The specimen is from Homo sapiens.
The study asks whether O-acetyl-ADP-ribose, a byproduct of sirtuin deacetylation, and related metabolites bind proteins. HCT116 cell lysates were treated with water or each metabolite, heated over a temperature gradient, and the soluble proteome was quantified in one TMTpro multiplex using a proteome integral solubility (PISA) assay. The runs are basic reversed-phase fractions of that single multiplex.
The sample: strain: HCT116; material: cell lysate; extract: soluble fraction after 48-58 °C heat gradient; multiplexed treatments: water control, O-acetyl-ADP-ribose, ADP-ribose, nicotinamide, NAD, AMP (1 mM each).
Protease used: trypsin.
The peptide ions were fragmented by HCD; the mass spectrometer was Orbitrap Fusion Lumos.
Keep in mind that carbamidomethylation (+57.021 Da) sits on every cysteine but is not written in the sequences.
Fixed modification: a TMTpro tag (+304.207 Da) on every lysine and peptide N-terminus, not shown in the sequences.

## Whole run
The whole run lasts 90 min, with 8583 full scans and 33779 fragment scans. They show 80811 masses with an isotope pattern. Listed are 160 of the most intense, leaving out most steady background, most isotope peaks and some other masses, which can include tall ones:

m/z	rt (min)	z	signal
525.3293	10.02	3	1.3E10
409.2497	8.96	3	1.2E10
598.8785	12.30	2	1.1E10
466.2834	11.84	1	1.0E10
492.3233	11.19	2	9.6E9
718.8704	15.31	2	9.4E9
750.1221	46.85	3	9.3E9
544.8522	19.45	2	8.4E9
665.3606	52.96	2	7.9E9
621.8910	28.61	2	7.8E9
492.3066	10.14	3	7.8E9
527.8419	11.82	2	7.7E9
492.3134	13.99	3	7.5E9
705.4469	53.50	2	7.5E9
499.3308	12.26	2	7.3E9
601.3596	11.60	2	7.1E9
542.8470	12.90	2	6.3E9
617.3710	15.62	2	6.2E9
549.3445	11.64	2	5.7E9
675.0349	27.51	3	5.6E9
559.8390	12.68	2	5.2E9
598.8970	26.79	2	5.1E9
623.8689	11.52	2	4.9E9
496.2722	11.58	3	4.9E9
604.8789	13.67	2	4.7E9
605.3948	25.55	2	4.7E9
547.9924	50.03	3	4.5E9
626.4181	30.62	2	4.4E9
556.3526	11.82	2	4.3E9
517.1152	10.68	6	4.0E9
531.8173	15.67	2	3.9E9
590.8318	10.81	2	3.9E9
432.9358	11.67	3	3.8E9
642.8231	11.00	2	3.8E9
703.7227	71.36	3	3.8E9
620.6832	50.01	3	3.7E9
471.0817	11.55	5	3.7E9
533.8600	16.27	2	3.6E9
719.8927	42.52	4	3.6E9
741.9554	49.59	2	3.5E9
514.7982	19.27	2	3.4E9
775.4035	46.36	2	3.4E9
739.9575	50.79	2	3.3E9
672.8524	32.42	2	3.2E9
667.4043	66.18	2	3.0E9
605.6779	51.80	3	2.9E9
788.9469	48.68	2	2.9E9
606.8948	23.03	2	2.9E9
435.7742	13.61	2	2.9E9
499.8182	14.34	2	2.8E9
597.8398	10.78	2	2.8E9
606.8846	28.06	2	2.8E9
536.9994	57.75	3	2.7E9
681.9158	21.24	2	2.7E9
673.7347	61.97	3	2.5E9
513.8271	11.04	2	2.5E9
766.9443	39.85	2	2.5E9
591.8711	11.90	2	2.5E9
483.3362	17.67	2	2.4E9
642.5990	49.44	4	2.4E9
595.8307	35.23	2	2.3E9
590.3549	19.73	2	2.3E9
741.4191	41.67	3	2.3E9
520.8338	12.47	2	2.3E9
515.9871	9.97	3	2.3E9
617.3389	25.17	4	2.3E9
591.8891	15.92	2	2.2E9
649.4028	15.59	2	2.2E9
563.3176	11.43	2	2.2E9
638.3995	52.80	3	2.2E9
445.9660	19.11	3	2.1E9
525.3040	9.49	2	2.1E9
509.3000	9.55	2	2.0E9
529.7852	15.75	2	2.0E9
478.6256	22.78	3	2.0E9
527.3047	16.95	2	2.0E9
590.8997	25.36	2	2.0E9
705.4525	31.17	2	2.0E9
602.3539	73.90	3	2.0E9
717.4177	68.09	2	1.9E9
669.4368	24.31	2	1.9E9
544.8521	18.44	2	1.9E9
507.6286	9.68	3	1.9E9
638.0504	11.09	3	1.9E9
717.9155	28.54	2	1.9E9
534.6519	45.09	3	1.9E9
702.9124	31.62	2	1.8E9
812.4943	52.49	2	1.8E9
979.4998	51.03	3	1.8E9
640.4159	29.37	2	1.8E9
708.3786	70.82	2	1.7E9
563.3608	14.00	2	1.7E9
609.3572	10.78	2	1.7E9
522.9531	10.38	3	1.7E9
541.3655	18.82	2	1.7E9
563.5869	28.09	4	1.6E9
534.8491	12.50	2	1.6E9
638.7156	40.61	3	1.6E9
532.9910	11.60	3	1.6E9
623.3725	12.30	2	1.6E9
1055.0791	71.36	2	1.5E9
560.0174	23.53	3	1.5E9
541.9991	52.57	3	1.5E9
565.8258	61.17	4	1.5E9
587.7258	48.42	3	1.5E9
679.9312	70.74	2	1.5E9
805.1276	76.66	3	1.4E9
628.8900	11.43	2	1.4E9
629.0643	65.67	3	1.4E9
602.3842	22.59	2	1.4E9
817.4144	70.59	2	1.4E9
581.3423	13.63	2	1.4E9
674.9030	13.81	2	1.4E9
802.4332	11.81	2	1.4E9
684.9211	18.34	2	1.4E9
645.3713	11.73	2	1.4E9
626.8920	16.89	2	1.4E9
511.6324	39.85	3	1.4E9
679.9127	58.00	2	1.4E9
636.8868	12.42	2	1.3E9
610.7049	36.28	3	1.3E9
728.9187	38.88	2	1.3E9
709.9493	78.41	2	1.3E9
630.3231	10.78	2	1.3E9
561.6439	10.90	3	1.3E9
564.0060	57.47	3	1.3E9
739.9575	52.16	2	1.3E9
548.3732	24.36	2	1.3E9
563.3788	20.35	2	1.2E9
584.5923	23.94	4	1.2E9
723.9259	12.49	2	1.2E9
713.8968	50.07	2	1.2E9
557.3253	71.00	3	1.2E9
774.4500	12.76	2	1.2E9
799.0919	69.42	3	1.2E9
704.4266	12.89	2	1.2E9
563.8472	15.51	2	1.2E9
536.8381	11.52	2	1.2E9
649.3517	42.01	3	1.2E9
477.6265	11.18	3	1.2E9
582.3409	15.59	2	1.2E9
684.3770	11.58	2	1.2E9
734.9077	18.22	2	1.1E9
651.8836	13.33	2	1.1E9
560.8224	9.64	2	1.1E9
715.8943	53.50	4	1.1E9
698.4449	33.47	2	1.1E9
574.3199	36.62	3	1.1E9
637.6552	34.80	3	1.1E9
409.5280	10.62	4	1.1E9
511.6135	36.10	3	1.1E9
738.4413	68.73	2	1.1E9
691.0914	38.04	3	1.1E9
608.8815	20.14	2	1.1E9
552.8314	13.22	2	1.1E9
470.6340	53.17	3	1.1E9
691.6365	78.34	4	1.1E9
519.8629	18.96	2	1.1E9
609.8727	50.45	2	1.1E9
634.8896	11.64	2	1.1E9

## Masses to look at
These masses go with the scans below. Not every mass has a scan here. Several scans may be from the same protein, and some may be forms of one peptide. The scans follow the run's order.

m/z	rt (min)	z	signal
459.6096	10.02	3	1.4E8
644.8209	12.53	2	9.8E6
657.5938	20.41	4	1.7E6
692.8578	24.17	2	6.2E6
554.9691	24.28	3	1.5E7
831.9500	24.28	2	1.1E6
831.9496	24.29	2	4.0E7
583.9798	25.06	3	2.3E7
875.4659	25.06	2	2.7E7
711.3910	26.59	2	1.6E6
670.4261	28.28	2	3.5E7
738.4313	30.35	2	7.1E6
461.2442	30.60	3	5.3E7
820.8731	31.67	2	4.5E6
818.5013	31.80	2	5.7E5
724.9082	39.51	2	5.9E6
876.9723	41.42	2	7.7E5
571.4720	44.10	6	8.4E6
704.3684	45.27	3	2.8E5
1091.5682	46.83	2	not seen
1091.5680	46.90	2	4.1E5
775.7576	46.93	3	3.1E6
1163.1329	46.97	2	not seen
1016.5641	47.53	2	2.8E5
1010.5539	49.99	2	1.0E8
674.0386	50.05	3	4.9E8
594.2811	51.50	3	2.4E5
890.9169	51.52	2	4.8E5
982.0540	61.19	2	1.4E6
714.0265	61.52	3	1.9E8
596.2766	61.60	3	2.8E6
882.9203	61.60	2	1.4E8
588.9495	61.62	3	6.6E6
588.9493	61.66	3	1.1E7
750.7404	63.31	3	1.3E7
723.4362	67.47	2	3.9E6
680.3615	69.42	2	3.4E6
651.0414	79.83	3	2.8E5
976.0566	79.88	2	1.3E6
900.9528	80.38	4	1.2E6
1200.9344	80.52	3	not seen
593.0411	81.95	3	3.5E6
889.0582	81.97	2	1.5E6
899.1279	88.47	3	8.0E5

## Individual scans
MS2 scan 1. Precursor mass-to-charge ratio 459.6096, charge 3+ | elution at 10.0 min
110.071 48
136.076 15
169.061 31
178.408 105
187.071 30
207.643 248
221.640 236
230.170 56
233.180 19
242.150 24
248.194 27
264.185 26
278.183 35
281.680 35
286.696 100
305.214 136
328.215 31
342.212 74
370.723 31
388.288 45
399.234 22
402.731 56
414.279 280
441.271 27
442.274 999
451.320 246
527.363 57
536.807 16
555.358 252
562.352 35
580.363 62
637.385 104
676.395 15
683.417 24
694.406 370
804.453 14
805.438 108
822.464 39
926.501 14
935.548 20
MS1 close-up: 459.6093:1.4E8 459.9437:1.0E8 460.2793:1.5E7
Putative IDs:
1. HLQGGEK - 99%
Assigned peaks:
m/z 451.320: y1
m/z 580.363: y2
m/z 637.385: y3
m/z 694.406: y4
m/z 822.464: y5
m/z 935.548: y6
m/z 442.274: b1
m/z 221.640: b1++
m/z 555.358: b2
m/z 278.183: b2++
m/z 683.417: b3
m/z 342.212: b3++
m/z 370.723: b4++
m/z 399.234: b5++
m/z 926.501: b6
m/z 562.352: y2-H2O
m/z 281.680: y2-H2O++
m/z 676.395: y4-H2O
m/z 804.453: y5-H2O
m/z 805.438: y5-NH3
m/z 402.731: y5-H2O++
m/z 414.279: a1
m/z 527.363: a2
m/z 169.061: internal GE-H2O
m/z 187.071: internal GE
m/z 242.150: internal LQ
m/z 110.071: imm. H
m/z 305.214: whole tag

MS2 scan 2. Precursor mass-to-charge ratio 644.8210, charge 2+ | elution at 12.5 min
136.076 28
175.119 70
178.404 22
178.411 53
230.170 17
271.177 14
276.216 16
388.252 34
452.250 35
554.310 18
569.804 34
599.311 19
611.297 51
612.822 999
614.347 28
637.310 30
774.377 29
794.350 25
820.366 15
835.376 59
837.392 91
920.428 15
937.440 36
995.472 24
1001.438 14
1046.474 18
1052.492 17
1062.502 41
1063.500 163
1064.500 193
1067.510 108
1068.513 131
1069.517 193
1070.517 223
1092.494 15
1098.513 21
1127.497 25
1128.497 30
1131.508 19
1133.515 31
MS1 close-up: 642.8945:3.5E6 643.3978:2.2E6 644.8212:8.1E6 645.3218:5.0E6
Putative IDs:
1. M(ox)PECYIR - 90%
Assigned peaks:
m/z 175.119: y1
m/z 611.297: y4
m/z 837.392: y6
m/z 452.250: b1
m/z 1001.438: b5
m/z 271.177: y2-NH3
m/z 614.347: b3-CH4SO
m/z 774.377: b4-CH4SO
m/z 820.366: b4-H2O
m/z 937.440: b5-CH4SO
m/z 612.822: precursor-CH4SO++
m/z 136.076: imm. Y

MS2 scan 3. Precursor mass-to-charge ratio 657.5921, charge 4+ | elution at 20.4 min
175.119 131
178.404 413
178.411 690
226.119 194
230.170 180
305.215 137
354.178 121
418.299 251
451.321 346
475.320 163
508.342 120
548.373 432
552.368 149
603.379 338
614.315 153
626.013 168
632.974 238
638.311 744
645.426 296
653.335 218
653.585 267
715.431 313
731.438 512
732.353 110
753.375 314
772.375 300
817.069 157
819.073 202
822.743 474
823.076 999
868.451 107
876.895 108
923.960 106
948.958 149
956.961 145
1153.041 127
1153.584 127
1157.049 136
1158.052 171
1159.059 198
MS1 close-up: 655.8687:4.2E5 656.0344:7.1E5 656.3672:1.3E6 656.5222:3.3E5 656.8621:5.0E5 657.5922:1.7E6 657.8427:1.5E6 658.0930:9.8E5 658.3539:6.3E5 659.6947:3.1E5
Putative IDs: no reliable match

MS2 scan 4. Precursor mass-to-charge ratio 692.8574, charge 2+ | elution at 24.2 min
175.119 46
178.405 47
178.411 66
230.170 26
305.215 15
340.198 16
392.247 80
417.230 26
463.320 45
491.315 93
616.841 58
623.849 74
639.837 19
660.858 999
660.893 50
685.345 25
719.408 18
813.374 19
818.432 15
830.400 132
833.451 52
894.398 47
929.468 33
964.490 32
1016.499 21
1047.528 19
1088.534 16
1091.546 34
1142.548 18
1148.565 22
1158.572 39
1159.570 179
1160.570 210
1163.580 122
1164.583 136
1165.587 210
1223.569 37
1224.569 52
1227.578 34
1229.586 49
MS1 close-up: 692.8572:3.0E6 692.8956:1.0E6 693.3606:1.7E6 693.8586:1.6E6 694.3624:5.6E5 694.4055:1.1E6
Putative IDs:
1. SVPMGGMM(ox)VR - 85%
Assigned peaks:
m/z 175.119: y1
m/z 894.398: y8
m/z 392.247: b1
m/z 491.315: b2
m/z 719.408: b4
m/z 833.451: b6
m/z 964.490: b7
m/z 830.400: y8-CH4SO
m/z 929.468: y9-CH4SO
m/z 1047.528: b8-CH4SO
m/z 463.320: a2
m/z 660.858: precursor-CH4SO++
m/z 305.215: whole tag

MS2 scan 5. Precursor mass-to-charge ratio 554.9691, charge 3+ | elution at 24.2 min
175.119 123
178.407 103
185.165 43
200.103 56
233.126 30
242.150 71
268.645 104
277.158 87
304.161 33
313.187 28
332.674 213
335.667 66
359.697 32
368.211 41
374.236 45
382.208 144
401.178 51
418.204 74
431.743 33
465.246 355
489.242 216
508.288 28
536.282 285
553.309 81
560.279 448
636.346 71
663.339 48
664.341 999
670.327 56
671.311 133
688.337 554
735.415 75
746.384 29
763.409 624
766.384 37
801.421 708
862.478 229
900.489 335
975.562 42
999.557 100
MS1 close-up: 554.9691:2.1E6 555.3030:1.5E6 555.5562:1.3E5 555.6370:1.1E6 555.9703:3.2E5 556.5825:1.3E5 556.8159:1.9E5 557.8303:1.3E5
Putative IDs:
1. CAQVVLQAANER - 99%
Assigned peaks:
m/z 175.119: y1
m/z 304.161: y2
m/z 418.204: y3
m/z 489.242: y4
m/z 560.279: y5
m/z 688.337: y6
m/z 801.421: y7
m/z 900.489: y8
m/z 999.557: y9
m/z 465.246: b1
m/z 536.282: b2
m/z 664.341: b3
m/z 763.409: b4
m/z 862.478: b5
m/z 975.562: b6
m/z 401.178: y3-NH3
m/z 670.327: y6-H2O
m/z 671.311: y6-NH3
m/z 335.667: y6-H2O++
m/z 746.384: b4-NH3
m/z 508.288: a2
m/z 636.346: a3
m/z 735.415: a4
m/z 200.103: internal AQ
m/z 242.150: internal LQ
m/z 313.187: internal LQA

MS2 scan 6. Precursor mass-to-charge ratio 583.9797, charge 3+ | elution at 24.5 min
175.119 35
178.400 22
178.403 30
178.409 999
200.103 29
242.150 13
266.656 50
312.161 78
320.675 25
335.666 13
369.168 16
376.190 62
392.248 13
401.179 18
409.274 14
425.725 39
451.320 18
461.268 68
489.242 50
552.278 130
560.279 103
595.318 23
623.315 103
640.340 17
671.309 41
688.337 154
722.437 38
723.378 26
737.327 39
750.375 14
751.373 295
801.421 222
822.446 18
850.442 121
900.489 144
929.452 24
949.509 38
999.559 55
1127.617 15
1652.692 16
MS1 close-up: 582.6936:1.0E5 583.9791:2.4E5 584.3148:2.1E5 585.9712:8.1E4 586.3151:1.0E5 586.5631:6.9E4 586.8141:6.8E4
Compared with scan 5, this peptide measures about 87.03 Da heavier. Shared peaks include scan 5's y1, y4, y5, y6, y7, y8 and y9. Moved by the same mass: scan 5's b1 to 552.278 (b2 here), b2 to 623.315 (b3 here), b3 to 751.373 (b4 here), b4 to 850.442 (b5 here), b5 to 949.509 (b6 here).
Putative IDs:
1. SCAQVVLQAANER - 99%
Assigned peaks:
m/z 175.119: y1
m/z 489.242: y4
m/z 560.279: y5
m/z 688.337: y6
m/z 801.421: y7
m/z 900.489: y8
m/z 999.559: y9
m/z 1127.617: y10
m/z 392.248: b1
m/z 552.278: b2
m/z 623.315: b3
m/z 751.373: b4
m/z 850.442: b5
m/z 949.509: b6
m/z 401.179: y3-NH3
m/z 671.309: y6-NH3
m/z 335.666: y6-H2O++
m/z 595.318: a3
m/z 723.378: a4
m/z 822.446: a5
m/z 200.103: internal AQ
m/z 242.150: internal LQ

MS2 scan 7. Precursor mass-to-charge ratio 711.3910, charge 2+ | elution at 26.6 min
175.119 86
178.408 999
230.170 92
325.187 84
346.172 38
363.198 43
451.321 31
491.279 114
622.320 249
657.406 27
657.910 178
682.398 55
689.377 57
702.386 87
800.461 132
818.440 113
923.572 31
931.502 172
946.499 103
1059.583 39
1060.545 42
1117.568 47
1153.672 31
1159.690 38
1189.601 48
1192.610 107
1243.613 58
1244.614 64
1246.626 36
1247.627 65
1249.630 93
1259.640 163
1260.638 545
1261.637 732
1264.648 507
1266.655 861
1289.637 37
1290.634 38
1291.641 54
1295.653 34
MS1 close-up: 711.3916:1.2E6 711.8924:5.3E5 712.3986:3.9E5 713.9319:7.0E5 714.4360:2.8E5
Putative IDs:
1. GEMPVQLTSR - 99%
Assigned peaks:
m/z 175.119: y1
m/z 363.198: y3
m/z 800.461: y7
m/z 931.502: y8
m/z 1060.545: y9
m/z 491.279: b2
m/z 622.320: b3
m/z 818.440: b5
m/z 946.499: b6
m/z 1059.583: b7
m/z 346.172: y3-NH3
m/z 702.386: precursor-H2O++

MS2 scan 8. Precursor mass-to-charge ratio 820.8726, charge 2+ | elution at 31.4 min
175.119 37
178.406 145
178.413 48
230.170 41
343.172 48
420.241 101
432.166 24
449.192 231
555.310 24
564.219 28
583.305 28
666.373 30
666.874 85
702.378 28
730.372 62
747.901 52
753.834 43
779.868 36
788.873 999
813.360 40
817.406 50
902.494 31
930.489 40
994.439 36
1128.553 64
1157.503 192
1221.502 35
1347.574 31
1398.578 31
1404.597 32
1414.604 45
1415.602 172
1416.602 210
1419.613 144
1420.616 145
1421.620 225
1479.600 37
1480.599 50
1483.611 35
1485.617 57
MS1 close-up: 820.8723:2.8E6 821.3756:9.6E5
Putative IDs:
1. DYFSLM(ox)DCNR - 99%
Assigned peaks:
m/z 175.119: y1
m/z 449.192: y3
m/z 564.219: y4
m/z 1221.502: y9
m/z 420.241: b1
m/z 583.305: b2
m/z 730.372: b3
m/z 817.406: b4
m/z 930.489: b5
m/z 432.166: y3-NH3
m/z 994.439: y8-CH4SO
m/z 1157.503: y9-CH4SO
m/z 1128.553: b7-CH4SO
m/z 555.310: a2
m/z 702.378: a3
m/z 902.494: a5
m/z 788.873: precursor-CH4SO++

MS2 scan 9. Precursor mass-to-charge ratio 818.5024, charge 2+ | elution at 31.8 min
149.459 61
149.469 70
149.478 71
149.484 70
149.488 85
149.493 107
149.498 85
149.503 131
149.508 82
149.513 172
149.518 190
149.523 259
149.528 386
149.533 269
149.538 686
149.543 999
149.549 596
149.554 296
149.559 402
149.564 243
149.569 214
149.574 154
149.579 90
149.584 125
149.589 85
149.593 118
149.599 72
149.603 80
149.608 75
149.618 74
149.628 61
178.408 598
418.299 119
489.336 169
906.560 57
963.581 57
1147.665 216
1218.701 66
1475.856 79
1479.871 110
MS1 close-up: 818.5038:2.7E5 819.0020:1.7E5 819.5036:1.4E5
Putative IDs:
1. LAPSGPSGTLK - 65%
Assigned peaks:
m/z 906.560: y6
m/z 963.581: y7
m/z 1147.665: y9
m/z 1218.701: y10
m/z 418.299: b1
m/z 489.336: b2

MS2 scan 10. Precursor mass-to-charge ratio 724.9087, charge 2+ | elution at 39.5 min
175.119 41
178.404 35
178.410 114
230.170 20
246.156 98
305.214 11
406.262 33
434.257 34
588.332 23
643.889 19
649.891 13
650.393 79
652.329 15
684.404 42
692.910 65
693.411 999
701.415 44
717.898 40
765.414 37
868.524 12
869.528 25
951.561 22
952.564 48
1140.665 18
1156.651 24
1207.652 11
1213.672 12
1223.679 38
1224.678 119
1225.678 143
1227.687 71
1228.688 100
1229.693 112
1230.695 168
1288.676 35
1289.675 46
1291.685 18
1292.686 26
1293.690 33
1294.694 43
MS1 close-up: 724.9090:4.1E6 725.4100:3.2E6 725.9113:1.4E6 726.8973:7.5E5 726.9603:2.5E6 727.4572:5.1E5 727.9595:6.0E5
Putative IDs:
1. EM(ox)AIPVLEAR - 90%
Assigned peaks:
m/z 175.119: y1
m/z 246.156: y2
m/z 684.404: y6
m/z 868.524: y8
m/z 434.257: b1
m/z 652.329: b3
m/z 765.414: b4
m/z 951.561: y9-CH4SO
m/z 588.332: b3-CH4SO
m/z 701.415: b4-CH4SO
m/z 406.262: a1
m/z 692.910: precursor-CH4SO++
m/z 305.214: whole tag

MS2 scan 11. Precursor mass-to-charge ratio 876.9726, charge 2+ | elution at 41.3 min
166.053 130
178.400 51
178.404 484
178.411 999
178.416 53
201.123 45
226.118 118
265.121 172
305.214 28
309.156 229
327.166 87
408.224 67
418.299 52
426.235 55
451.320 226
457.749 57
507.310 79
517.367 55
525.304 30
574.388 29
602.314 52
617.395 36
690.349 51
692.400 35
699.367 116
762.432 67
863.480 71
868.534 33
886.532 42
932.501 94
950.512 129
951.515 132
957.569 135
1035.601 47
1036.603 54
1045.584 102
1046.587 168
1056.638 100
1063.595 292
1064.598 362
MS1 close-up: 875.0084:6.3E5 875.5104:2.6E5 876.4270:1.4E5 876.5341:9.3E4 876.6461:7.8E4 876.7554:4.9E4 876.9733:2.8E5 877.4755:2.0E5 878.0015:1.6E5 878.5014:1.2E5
Putative IDs:
1. TTPSATSLPQTVVM(ox) - 99%
Assigned peaks:
m/z 166.053: y1
m/z 265.121: y2
m/z 690.349: y6
m/z 507.310: b2
m/z 762.432: b5
m/z 863.480: b6
m/z 950.512: b7
m/z 1063.595: b8
m/z 201.123: y2-CH4SO
m/z 932.501: b7-H2O
m/z 1045.584: b8-H2O
m/z 1035.601: a8
m/z 309.156: internal PQT-H2O
m/z 327.166: internal PQT
m/z 426.235: internal SLPQ
m/z 525.304: internal PQTVV
m/z 305.214: whole tag
m/z 951.515: b7 M+1
m/z 1036.603: a8 M+1
m/z 1064.598: b8 M+1

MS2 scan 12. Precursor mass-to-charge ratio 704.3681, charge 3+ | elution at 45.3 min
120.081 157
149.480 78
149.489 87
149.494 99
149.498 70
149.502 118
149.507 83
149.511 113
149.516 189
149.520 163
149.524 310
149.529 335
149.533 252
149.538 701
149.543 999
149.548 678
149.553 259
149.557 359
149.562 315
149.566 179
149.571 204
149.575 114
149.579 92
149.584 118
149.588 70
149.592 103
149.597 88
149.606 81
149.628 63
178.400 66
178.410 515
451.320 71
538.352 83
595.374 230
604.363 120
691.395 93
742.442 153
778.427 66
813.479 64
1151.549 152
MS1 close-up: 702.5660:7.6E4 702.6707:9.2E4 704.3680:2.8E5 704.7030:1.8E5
Putative IDs:
1. DLASSNSGDFAFGSK - 90%
Assigned peaks:
m/z 451.320: y1
m/z 538.352: y2
m/z 595.374: y3
m/z 742.442: y4
m/z 813.479: y5
m/z 604.363: b3
m/z 691.395: b4
m/z 778.427: b5
m/z 1151.549: b9
m/z 120.081: imm. F

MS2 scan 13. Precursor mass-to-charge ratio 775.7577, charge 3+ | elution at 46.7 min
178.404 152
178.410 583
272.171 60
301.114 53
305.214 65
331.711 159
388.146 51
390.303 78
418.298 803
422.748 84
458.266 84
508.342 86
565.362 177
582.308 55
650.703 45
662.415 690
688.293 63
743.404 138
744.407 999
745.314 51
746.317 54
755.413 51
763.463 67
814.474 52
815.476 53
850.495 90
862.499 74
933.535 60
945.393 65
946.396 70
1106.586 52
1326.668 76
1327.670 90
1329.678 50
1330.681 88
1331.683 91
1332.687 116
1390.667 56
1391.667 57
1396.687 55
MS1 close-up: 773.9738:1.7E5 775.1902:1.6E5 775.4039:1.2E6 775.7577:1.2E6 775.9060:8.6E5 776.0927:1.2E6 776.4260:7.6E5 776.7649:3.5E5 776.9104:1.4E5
Putative IDs:
1. LPPYSAGDGAELSTPGGK - 90%
Assigned peaks:
m/z 508.342: y2
m/z 565.362: y3
m/z 662.415: y4
m/z 331.711: y4++
m/z 763.463: y5
m/z 850.495: y6
m/z 418.298: b1
m/z 862.499: b5
m/z 933.535: b6
m/z 390.303: a1
m/z 301.114: internal AGDG
m/z 305.214: whole tag

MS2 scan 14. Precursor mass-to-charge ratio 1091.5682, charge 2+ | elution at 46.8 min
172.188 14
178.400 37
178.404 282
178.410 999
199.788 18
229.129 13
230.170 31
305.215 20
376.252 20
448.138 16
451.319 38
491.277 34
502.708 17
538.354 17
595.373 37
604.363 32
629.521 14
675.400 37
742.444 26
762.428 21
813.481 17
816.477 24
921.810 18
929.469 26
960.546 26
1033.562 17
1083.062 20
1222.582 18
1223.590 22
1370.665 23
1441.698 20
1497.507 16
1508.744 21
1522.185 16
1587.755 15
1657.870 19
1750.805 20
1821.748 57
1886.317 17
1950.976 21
Relative to scan 12, the neutral mass is about 71.04 Da heavier. The peaks in common include scan 12's y1, y2, y3, y4 and y5. Moved by the same mass: that scan's b3 to 675.400 (b4 here), b4 to 762.428 (b5 here), b9 to 1222.582 (b10 here).
Putative IDs:
1. ADLASSNSGDFAFGSK - 99%
Assigned peaks:
m/z 451.319: y1
m/z 538.354: y2
m/z 595.373: y3
m/z 742.444: y4
m/z 813.481: y5
m/z 960.546: y6
m/z 376.252: b1
m/z 491.277: b2
m/z 604.363: b3
m/z 675.400: b4
m/z 762.428: b5
m/z 1222.582: b10
m/z 1587.755: b13
m/z 1083.062: precursor-NH3++
m/z 305.215: whole tag
m/z 1223.590: b10 M+1

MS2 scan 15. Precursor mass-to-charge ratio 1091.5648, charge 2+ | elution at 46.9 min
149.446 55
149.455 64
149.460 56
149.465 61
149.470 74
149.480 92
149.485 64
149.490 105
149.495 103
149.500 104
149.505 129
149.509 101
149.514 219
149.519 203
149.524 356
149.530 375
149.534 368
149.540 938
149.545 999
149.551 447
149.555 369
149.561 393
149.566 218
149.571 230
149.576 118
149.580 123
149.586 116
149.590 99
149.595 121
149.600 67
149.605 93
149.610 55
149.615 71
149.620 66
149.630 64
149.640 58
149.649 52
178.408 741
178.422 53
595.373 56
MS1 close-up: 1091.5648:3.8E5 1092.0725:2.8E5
Putative IDs:
1. ADLASSNSGDFAFGSK - 60%
Assigned peaks:
m/z 595.373: y3

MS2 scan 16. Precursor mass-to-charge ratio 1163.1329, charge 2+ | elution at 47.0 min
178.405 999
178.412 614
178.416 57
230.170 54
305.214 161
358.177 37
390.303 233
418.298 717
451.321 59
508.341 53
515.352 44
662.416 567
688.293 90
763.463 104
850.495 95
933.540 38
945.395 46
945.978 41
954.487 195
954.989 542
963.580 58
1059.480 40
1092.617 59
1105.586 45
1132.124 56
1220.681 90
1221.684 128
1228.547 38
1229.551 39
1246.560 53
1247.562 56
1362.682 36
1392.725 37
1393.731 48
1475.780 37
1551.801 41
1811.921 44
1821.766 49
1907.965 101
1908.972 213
The same neutral mass as scan 13, in a different charge state and at about the same time. Recurring here: scan 13's b1, b6, y2, y4, y5 and y6.
Putative IDs:
1. LPPYSAGDGAELSTPGGK - 99%
Assigned peaks:
m/z 451.321: y1
m/z 508.341: y2
m/z 662.416: y4
m/z 763.463: y5
m/z 850.495: y6
m/z 963.580: y7
m/z 1092.617: y8
m/z 1220.681: y10
m/z 1392.725: y12
m/z 1907.965: y17
m/z 954.487: y17++
m/z 418.298: b1
m/z 515.352: b2
m/z 933.540: b6
m/z 1105.586: b8
m/z 1362.682: b11
m/z 1475.780: b12
m/z 945.978: y17-NH3++
m/z 390.303: a1
m/z 358.177: internal PPY
m/z 305.214: whole tag
m/z 1221.684: y10 M+1
m/z 1393.731: y12 M+1
m/z 1908.972: y17 M+1

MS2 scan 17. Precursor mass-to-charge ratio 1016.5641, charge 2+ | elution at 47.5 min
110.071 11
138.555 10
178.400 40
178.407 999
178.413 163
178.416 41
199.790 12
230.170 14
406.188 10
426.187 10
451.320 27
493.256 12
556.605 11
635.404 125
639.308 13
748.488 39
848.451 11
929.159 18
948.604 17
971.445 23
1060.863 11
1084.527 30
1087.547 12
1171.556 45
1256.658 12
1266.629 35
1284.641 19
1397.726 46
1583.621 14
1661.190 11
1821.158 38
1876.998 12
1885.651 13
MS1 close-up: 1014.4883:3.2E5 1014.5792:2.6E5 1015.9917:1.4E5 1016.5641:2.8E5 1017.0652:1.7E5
Putative IDs:
1. CSSSGSTISILPSK - 99%
Assigned peaks:
m/z 451.320: y1
m/z 635.404: y3
m/z 748.488: y4
m/z 948.604: y6
m/z 639.308: b3
m/z 971.445: b7
m/z 1084.527: b8
m/z 1171.556: b9
m/z 1284.641: b10
m/z 1397.726: b11
m/z 1266.629: b10-H2O

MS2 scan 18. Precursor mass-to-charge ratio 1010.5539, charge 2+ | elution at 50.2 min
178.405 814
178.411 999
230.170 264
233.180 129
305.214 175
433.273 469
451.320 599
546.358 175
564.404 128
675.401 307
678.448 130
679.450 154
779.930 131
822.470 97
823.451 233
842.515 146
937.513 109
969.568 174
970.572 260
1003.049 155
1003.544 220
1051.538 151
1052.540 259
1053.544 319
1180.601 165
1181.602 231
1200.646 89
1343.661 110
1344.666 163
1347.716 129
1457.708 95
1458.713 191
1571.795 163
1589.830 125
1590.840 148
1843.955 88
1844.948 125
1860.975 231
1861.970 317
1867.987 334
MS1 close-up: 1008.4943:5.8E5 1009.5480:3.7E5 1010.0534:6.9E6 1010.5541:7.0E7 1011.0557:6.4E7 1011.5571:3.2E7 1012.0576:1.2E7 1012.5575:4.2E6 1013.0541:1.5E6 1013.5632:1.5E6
Putative IDs:
1. QLEFNDGAYNIK - 99%
Assigned peaks:
m/z 451.320: y1
m/z 564.404: y2
m/z 678.448: y3
m/z 969.568: y6
m/z 433.273: b1
m/z 546.358: b2
m/z 675.401: b3
m/z 822.470: b4
m/z 1051.538: b6
m/z 305.214: whole tag

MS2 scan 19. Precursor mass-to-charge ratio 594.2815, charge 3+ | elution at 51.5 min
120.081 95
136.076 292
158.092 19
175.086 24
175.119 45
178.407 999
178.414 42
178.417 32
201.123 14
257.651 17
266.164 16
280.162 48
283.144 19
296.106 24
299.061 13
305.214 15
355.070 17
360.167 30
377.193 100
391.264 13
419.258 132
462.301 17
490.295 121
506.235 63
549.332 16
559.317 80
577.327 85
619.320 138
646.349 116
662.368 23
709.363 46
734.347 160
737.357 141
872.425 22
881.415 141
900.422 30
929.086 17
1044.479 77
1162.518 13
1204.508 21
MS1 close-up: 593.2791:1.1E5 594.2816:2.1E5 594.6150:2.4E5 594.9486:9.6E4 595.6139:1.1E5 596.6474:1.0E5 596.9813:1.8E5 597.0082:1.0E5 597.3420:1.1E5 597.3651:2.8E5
Putative IDs:
1. NASCYFDIEW(ox)R - 90%
Assigned peaks:
m/z 175.119: y1
m/z 377.193: y2
m/z 506.235: y3
m/z 619.320: y4
m/z 734.347: y5
m/z 881.415: y6
m/z 1044.479: y7
m/z 1204.508: y8
m/z 419.258: b1
m/z 490.295: b2
m/z 577.327: b3
m/z 737.357: b4
m/z 900.422: b5
m/z 1162.518: b7
m/z 158.092: y1-NH3
m/z 360.167: y2-NH3
m/z 559.317: b3-H2O
m/z 391.264: a1
m/z 462.301: a2
m/z 549.332: a3
m/z 709.363: a4
m/z 872.425: a5
m/z 120.081: imm. F
m/z 136.076: imm. Y
m/z 305.214: whole tag

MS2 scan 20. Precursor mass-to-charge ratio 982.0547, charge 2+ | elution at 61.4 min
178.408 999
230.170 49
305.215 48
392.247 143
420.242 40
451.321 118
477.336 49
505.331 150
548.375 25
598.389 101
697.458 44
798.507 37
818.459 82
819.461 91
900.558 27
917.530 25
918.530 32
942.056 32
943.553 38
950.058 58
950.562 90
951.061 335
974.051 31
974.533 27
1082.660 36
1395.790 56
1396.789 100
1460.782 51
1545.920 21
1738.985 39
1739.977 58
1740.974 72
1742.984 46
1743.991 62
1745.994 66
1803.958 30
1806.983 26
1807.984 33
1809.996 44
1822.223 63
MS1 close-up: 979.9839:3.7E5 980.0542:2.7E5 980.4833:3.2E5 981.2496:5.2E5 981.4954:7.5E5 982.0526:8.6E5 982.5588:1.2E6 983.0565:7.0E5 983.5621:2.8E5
Putative IDs:
1. SLPTDVM(ox)TTVFK - 99%
Assigned peaks:
m/z 451.321: y1
m/z 598.389: y2
m/z 697.458: y3
m/z 798.507: y4
m/z 392.247: b1
m/z 505.331: b2
m/z 818.459: b5
m/z 917.530: b6
m/z 477.336: a2
m/z 950.058: precursor-CH4SO++
m/z 305.215: whole tag
m/z 950.562: precursor-CH4SO++ M+1

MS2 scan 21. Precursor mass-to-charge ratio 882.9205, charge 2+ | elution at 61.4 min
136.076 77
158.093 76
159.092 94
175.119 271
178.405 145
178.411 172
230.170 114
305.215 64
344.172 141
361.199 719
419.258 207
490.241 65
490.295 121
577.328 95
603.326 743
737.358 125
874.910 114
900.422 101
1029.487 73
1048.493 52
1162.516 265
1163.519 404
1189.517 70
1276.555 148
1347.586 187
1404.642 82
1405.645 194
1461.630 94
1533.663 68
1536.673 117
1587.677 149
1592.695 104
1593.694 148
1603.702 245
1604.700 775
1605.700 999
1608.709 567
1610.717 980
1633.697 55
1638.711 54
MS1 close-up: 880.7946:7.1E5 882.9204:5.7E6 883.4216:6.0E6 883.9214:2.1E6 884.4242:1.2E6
Against scan 19, this peptide measures about 16.00 Da lighter. Recurring here: that scan's b1, b2, b3, b4, b5, b7 and y1. Moved by the same mass: scan 19's y2 to 361.199, y3 to 490.241, y4 to 603.326.
Putative IDs:
1. NASCYFDIEWR - 99%
Assigned peaks:
m/z 175.119: y1
m/z 361.199: y2
m/z 490.241: y3
m/z 603.326: y4
m/z 419.258: b1
m/z 490.295: b2
m/z 577.328: b3
m/z 737.358: b4
m/z 900.422: b5
m/z 1162.516: b7
m/z 1404.642: b9
m/z 158.093: y1-NH3
m/z 344.172: y2-NH3
m/z 1029.487: b6-H2O
m/z 136.076: imm. Y
m/z 159.092: imm. W
m/z 305.215: whole tag

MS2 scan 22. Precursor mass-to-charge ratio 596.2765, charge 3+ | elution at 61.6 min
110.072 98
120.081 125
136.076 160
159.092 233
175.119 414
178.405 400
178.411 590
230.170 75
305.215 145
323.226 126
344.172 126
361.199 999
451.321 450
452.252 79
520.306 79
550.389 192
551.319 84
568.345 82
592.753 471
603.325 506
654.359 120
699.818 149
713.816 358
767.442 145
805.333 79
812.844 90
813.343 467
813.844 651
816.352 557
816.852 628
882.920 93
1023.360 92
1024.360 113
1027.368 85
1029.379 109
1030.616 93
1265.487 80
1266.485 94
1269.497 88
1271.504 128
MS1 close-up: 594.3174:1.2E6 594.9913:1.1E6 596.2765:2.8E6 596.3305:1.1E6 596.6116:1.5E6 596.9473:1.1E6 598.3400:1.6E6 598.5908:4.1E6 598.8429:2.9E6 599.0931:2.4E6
Putative IDs:
1. NASCYFDIEWR and a sodium ion in place of a proton (+21.982 Da), position not fixed by the fragments - 40%
Assigned peaks:
m/z 175.119: y1
m/z 361.199: y2
m/z 603.325: y4
m/z 344.172: y2-NH3
m/z 120.081: imm. F
m/z 136.076: imm. Y
m/z 159.092: imm. W
m/z 305.215: whole tag

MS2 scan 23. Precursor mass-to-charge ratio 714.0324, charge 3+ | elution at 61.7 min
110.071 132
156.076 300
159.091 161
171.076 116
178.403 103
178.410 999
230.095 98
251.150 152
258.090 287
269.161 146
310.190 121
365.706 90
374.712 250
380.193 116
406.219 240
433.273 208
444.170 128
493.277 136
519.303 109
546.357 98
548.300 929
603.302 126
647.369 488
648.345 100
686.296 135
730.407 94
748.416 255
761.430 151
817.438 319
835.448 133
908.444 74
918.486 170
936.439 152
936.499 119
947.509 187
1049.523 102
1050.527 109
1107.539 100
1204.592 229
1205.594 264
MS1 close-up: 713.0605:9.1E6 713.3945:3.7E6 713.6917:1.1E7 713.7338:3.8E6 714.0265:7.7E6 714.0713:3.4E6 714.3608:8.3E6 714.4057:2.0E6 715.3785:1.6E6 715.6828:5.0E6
Putative IDs:
1. QDVTSTPCWIEIHLH - 99%
Assigned peaks:
m/z 156.076: y1
m/z 269.161: y2
m/z 406.219: y3
m/z 519.303: y4
m/z 648.345: y5
m/z 761.430: y6
m/z 947.509: y7
m/z 1107.539: y8
m/z 1204.592: y9
m/z 433.273: b1
m/z 548.300: b2
m/z 647.369: b3
m/z 748.416: b4
m/z 835.448: b5
m/z 936.499: b6
m/z 251.150: y2-H2O
m/z 730.407: b4-H2O
m/z 817.438: b5-H2O
m/z 918.486: b6-H2O
m/z 230.095: internal PC-CO
m/z 258.090: internal PC
m/z 380.193: internal EIH
m/z 444.170: internal PCW
m/z 493.277: internal IEIH
m/z 686.296: internal PCWIE
m/z 110.071: imm. H
m/z 159.091: imm. W
m/z 1205.594: y9 M+1

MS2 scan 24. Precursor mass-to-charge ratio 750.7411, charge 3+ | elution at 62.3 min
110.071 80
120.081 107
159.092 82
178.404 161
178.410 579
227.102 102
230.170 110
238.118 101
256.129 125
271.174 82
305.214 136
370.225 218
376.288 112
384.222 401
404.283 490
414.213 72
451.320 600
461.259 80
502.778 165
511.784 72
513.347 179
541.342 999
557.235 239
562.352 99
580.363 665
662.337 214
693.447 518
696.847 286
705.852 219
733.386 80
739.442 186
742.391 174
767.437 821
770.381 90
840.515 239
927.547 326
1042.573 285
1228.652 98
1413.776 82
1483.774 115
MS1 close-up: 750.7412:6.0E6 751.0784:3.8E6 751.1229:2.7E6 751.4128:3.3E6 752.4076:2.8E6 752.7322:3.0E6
Putative IDs:
1. VHPEPGTWDSFLEK - 99%
Assigned peaks:
m/z 451.320: y1
m/z 580.363: y2
m/z 693.447: y3
m/z 840.515: y4
m/z 927.547: y5
m/z 1042.573: y6
m/z 1228.652: y7
m/z 1483.774: y10
m/z 742.391: y10++
m/z 404.283: b1
m/z 541.342: b2
m/z 271.174: b2++
m/z 767.437: b4
m/z 384.222: b4++
m/z 461.259: b6++
m/z 511.784: b7++
m/z 662.337: b9++
m/z 705.852: b10++
m/z 562.352: y2-H2O
m/z 733.386: y10-H2O++
m/z 502.778: b7-H2O++
m/z 696.847: b10-H2O++
m/z 770.381: b11-H2O++
m/z 376.288: a1
m/z 513.347: a2
m/z 739.442: a4
m/z 227.102: internal PE
m/z 238.118: internal PGT-H2O
m/z 256.129: internal PGT
m/z 557.235: internal PGTWD
m/z 110.071: imm. H
m/z 120.081: imm. F
m/z 159.092: imm. W
m/z 305.214: whole tag

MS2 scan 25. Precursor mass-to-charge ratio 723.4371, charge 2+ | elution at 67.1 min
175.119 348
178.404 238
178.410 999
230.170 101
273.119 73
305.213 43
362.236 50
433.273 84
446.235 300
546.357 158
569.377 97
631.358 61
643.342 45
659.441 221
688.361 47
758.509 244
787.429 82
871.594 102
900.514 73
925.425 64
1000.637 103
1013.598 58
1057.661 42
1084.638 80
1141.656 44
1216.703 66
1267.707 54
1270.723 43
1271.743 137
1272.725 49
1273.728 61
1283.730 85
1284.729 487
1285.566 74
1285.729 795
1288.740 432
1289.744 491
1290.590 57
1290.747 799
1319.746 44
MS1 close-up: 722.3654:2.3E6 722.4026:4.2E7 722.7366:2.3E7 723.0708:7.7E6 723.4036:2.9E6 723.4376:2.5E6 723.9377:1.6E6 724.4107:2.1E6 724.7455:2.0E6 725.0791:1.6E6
Putative IDs:
1. GALIVLEGVDR - 99%
Assigned peaks:
m/z 175.119: y1
m/z 446.235: y4
m/z 688.361: y6
m/z 787.429: y7
m/z 900.514: y8
m/z 1013.598: y9
m/z 1084.638: y10
m/z 362.236: b1
m/z 433.273: b2
m/z 546.357: b3
m/z 659.441: b4
m/z 758.509: b5
m/z 871.594: b6
m/z 1000.637: b7
m/z 1057.661: b8
m/z 1271.743: b10
m/z 273.119: y2-NH3
m/z 305.213: whole tag

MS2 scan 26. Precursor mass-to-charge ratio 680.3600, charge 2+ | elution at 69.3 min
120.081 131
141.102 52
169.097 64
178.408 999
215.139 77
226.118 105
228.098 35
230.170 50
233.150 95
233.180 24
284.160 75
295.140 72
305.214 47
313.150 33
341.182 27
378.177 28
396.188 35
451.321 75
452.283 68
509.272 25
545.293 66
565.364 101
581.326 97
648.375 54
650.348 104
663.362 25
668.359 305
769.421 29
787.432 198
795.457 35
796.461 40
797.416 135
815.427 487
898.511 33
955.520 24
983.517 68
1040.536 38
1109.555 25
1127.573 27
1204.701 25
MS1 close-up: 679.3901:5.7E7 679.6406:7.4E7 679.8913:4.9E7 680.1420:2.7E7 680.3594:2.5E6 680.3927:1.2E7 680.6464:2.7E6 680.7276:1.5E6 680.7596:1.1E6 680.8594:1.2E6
Putative IDs:
1. FESFPAGSTL - 99%
Assigned peaks:
m/z 233.150: y2
m/z 545.293: y6
m/z 452.283: b1
m/z 581.326: b2
m/z 668.359: b3
m/z 815.427: b4
m/z 983.517: b6
m/z 1040.536: b7
m/z 1127.573: b8
m/z 215.139: y2-H2O
m/z 650.348: b3-H2O
m/z 797.416: b4-H2O
m/z 1109.555: b8-H2O
m/z 787.432: a4
m/z 955.520: a6
m/z 141.102: internal PA-CO
m/z 169.097: internal PA
m/z 226.118: internal PAG
m/z 313.150: internal PAGS
m/z 120.081: imm. F
m/z 305.214: whole tag

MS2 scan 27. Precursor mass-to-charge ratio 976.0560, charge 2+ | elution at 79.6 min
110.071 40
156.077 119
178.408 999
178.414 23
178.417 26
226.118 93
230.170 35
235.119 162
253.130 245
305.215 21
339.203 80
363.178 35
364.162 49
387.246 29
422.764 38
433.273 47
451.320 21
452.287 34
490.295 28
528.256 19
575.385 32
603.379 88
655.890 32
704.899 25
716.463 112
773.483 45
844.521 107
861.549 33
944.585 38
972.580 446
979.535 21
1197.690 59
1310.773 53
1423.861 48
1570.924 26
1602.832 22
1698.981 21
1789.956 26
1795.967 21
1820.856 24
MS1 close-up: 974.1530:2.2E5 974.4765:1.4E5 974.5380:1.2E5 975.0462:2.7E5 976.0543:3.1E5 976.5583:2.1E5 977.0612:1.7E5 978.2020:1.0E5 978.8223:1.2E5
Putative IDs:
1. QGILGAQPQLIFQPH - 99%
Assigned peaks:
m/z 156.077: y1
m/z 253.130: y2
m/z 528.256: y4
m/z 979.535: y8
m/z 433.273: b1
m/z 490.295: b2
m/z 603.379: b3
m/z 716.463: b4
m/z 773.483: b5
m/z 844.521: b6
m/z 972.580: b7
m/z 1197.690: b9
m/z 1310.773: b10
m/z 1423.861: b11
m/z 1570.924: b12
m/z 1698.981: b13
m/z 235.119: y2-H2O
m/z 363.178: y3-H2O
m/z 364.162: y3-NH3
m/z 575.385: a3
m/z 944.585: a7
m/z 226.118: internal QP
m/z 339.203: internal PQL
m/z 452.287: internal PQLI
m/z 110.071: imm. H
m/z 305.215: whole tag

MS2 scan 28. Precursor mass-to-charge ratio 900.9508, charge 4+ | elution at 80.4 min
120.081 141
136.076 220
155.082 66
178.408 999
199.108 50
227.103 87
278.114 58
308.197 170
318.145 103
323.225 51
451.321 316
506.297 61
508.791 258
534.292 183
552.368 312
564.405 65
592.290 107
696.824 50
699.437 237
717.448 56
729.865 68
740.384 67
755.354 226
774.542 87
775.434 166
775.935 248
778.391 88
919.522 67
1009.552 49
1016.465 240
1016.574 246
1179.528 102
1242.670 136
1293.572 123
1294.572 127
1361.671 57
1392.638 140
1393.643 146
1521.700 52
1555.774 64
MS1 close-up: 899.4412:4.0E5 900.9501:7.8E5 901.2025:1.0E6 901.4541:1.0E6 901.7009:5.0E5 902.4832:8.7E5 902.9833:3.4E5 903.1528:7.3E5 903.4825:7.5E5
Putative IDs:
1. GDDYFNYNVQQTSTNPPLPEPGYFTK - 99%
Assigned peaks:
m/z 451.321: y1
m/z 552.368: y2
m/z 699.437: y3
m/z 919.522: y5
m/z 1016.574: y6
m/z 508.791: y6++
m/z 1242.670: y8
m/z 775.434: y11++
m/z 592.290: b3
m/z 755.354: b4
m/z 1016.465: b6
m/z 1179.528: b7
m/z 1293.572: b8
m/z 1392.638: b9
m/z 155.082: internal PG
m/z 199.108: internal PE-CO
m/z 227.103: internal PE
m/z 278.114: internal NY
m/z 308.197: internal PPL
m/z 318.145: internal PGY
m/z 534.292: internal PPLPE
m/z 120.081: imm. F
m/z 136.076: imm. Y
m/z 775.935: y11++ M+1
m/z 1294.572: b8 M+1
m/z 1393.643: b9 M+1

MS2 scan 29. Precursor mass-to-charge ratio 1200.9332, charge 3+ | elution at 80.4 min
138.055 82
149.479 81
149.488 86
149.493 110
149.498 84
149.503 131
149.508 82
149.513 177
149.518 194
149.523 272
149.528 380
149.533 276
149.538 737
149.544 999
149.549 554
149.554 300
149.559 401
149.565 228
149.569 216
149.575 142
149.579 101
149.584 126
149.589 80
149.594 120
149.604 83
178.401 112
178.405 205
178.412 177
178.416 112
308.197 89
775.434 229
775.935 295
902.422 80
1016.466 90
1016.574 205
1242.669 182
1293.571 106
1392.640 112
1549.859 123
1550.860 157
The same neutral mass as scan 28, in a different charge state and at about the same time. Shared peaks include that scan's b6, b8, b9, y6, y8 and y11++.
Putative IDs:
1. GDDYFNYNVQQTSTNPPLPEPGYFTK - 90%
Assigned peaks:
m/z 1016.574: y6
m/z 1242.669: y8
m/z 1549.859: y11
m/z 775.434: y11++
m/z 902.422: b5
m/z 1016.466: b6
m/z 1293.571: b8
m/z 1392.640: b9
m/z 775.935: y11++ M+1
m/z 1550.860: y11 M+1

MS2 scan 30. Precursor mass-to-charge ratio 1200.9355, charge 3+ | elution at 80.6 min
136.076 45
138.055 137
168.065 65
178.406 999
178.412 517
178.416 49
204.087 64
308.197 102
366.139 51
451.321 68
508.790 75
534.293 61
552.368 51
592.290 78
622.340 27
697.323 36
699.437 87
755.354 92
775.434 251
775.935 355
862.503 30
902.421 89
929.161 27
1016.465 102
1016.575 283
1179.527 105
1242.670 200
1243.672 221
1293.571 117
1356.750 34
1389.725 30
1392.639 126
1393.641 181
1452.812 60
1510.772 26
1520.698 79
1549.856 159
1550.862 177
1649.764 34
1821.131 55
The same precursor as scan 29 and at about the same time. Shared peaks include that scan's b5, b6, b8, b9, y6, y8, y11 and y11++.
Putative IDs:
1. GDDYFNYNVQQTSTNPPLPEPGYFTK - 99%
Assigned peaks:
m/z 451.321: y1
m/z 552.368: y2
m/z 699.437: y3
m/z 862.503: y4
m/z 1016.575: y6
m/z 508.790: y6++
m/z 1242.670: y8
m/z 1452.812: y10
m/z 1549.856: y11
m/z 775.434: y11++
m/z 592.290: b3
m/z 755.354: b4
m/z 902.421: b5
m/z 1016.465: b6
m/z 1179.527: b7
m/z 1293.571: b8
m/z 1392.639: b9
m/z 1520.698: b10
m/z 308.197: internal PPL
m/z 534.293: internal PPLPE
m/z 136.076: imm. Y
m/z 775.935: y11++ M+1
m/z 1243.672: y8 M+1
m/z 1393.641: b9 M+1
m/z 1550.862: y11 M+1

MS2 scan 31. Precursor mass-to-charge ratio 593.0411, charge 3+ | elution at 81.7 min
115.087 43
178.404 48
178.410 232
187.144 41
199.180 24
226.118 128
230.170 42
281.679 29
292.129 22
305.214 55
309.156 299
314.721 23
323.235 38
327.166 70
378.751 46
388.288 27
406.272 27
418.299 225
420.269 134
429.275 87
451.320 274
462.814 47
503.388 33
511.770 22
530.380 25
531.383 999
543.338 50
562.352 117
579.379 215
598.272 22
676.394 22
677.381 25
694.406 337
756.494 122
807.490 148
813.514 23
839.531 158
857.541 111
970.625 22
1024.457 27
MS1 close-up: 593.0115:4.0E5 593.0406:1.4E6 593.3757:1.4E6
Putative IDs:
1. LLPQTLLDQK - 99%
Assigned peaks:
m/z 451.320: y1
m/z 579.379: y2
m/z 694.406: y3
m/z 807.490: y4
m/z 418.299: b1
m/z 531.383: b2
m/z 756.494: b4
m/z 857.541: b5
m/z 970.625: b6
m/z 562.352: y2-NH3
m/z 281.679: y2-NH3++
m/z 676.394: y3-H2O
m/z 677.381: y3-NH3
m/z 839.531: b5-H2O
m/z 503.388: a2
m/z 226.118: internal PQ
m/z 309.156: internal PQT-H2O
m/z 327.166: internal PQT
m/z 305.214: whole tag

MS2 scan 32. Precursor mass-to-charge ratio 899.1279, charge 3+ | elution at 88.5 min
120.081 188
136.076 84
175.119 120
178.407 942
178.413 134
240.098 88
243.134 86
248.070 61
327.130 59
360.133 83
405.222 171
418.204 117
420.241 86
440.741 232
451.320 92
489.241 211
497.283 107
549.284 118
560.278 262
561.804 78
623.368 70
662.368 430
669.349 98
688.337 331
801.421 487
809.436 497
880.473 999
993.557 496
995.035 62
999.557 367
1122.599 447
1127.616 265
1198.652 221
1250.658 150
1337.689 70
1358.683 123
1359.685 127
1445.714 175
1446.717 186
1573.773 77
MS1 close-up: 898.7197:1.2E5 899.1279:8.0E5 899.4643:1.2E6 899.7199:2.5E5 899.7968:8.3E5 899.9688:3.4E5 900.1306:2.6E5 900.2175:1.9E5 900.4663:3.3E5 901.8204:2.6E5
Relative to scan 6, this peptide measures about 945.44 Da heavier. Shared peaks include scan 6's y1, y4, y5, y6, y7, y9 and y10. Moved by the same mass: that scan's b1 to 1337.689 (b9 here).
Putative IDs:
1. DELFALEQSCAQVVLQAANER - 99%
Assigned peaks:
m/z 175.119: y1
m/z 418.204: y3
m/z 489.241: y4
m/z 560.278: y5
m/z 688.337: y6
m/z 801.421: y7
m/z 999.557: y9
m/z 1127.616: y10
m/z 1198.652: y11
m/z 1358.683: y12
m/z 1445.714: y13
m/z 1573.773: y14
m/z 420.241: b1
m/z 549.284: b2
m/z 662.368: b3
m/z 809.436: b4
m/z 880.473: b5
m/z 993.557: b6
m/z 1122.599: b7
m/z 1250.658: b8
m/z 1337.689: b9
m/z 243.134: internal EL
m/z 248.070: internal SC
m/z 360.133: internal CAQ
m/z 120.081: imm. F
m/z 1359.685: y12 M+1
m/z 1446.717: y13 M+1

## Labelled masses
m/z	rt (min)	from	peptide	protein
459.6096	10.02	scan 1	HLQGGEK	CCAR2
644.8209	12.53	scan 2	M(ox)PECYIR	LSM4
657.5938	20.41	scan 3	no label	-
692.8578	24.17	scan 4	SVPMGGMM(ox)VR	PSMB6
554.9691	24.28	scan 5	CAQVVLQAANER	FSCN1
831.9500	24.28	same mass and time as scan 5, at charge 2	CAQVVLQAANER	FSCN1
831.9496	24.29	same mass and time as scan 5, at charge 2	CAQVVLQAANER	FSCN1
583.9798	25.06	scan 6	SCAQVVLQAANER	FSCN1
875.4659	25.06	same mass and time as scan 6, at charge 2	SCAQVVLQAANER	FSCN1
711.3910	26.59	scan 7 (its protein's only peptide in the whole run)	GEMPVQLTSR	ANKRD40 (rests on one peptide)
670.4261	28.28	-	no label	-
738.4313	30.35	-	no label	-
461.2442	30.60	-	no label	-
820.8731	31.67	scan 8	DYFSLM(ox)DCNR	HSCB
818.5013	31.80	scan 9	LAPSGPSGTLK (uncertain)	FSCN1, if the peptide is right
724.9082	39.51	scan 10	EM(ox)AIPVLEAR	ALDH18A1
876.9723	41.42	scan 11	TTPSATSLPQTVVM(ox)	ATF1
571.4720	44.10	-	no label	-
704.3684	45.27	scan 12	DLASSNSGDFAFGSK	RANBP2
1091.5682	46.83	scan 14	ADLASSNSGDFAFGSK	RANBP2
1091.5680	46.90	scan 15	ADLASSNSGDFAFGSK (uncertain)	RANBP2, if the peptide is right
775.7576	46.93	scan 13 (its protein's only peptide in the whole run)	LPPYSAGDGAELSTPGGK	RIOX2 (rests on one peptide)
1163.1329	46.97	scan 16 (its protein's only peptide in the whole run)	LPPYSAGDGAELSTPGGK	RIOX2 (rests on one peptide)
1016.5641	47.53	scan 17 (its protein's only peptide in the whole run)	CSSSGSTISILPSK	IFT140 (rests on one peptide)
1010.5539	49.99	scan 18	QLEFNDGAYNIK	FSCN1
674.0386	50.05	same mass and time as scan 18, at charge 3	QLEFNDGAYNIK	FSCN1
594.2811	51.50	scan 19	NASCYFDIEW(ox)R	FSCN1
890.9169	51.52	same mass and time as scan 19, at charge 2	NASCYFDIEW(ox)R	FSCN1
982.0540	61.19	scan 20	SLPTDVM(ox)TTVFK	LNPEP
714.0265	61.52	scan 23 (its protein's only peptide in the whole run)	QDVTSTPCWIEIHLH	SMAD9 (or a close relative) (rests on one peptide)
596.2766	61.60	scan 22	NASCYFDIEWR, carrying a sodium ion in place of a proton (+21.982 Da) at an undetermined site (only a guess)	FSCN1, if the peptide is right
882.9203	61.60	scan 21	NASCYFDIEWR	FSCN1
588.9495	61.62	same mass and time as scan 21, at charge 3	NASCYFDIEWR	FSCN1
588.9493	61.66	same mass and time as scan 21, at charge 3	NASCYFDIEWR	FSCN1
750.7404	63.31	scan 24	VHPEPGTWDSFLEK	SULT1A1
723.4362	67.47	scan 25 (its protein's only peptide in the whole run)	GALIVLEGVDR	DTYMK (rests on one peptide)
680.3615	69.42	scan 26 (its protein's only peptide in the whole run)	FESFPAGSTL	TOR1AIP1 (or a close relative) (rests on one peptide)
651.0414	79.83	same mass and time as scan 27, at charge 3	QGILGAQPQLIFQPH	CCAR2
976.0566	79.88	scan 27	QGILGAQPQLIFQPH	CCAR2
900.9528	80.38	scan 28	GDDYFNYNVQQTSTNPPLPEPGYFTK	RANBP2
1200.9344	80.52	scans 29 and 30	GDDYFNYNVQQTSTNPPLPEPGYFTK	RANBP2
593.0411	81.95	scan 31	LLPQTLLDQK	SULT1A1 (or a close relative)
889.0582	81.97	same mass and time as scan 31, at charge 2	LLPQTLLDQK	SULT1A1 (or a close relative)
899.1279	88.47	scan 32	DELFALEQSCAQVVLQAANER	FSCN1

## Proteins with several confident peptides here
- Scans 1 and 27: 2 peptides of Cell cycle and apoptosis regulator protein 2 (CCAR2, Q8N163). These scans cover residues 48-54 and 139-153 of its 923 residues.
- Scans 5, 6, 18, 19, 21 and 32: 5 peptides of Fascin (FSCN1, Q16658). These scans cover residues 251-271, 331-341 and 415-426 of its 493 residues. Scans 9 and 22 may belong here too.
- Scans 12, 14, 28, 29 and 30: 3 peptides of E3 SUMO-protein ligase RanBP2 (RANBP2, P49792). These scans cover residues 958-983 and 2851-2866 of its 3224 residues. Scan 15 may belong here too.
- Scans 24 and 31: 2 peptides of Sulfotransferase 1A1 (SULT1A1, P50225). These scans cover residues 113-122 and 148-161 of its 295 residues. 1 of the peptides could also come from a close relative.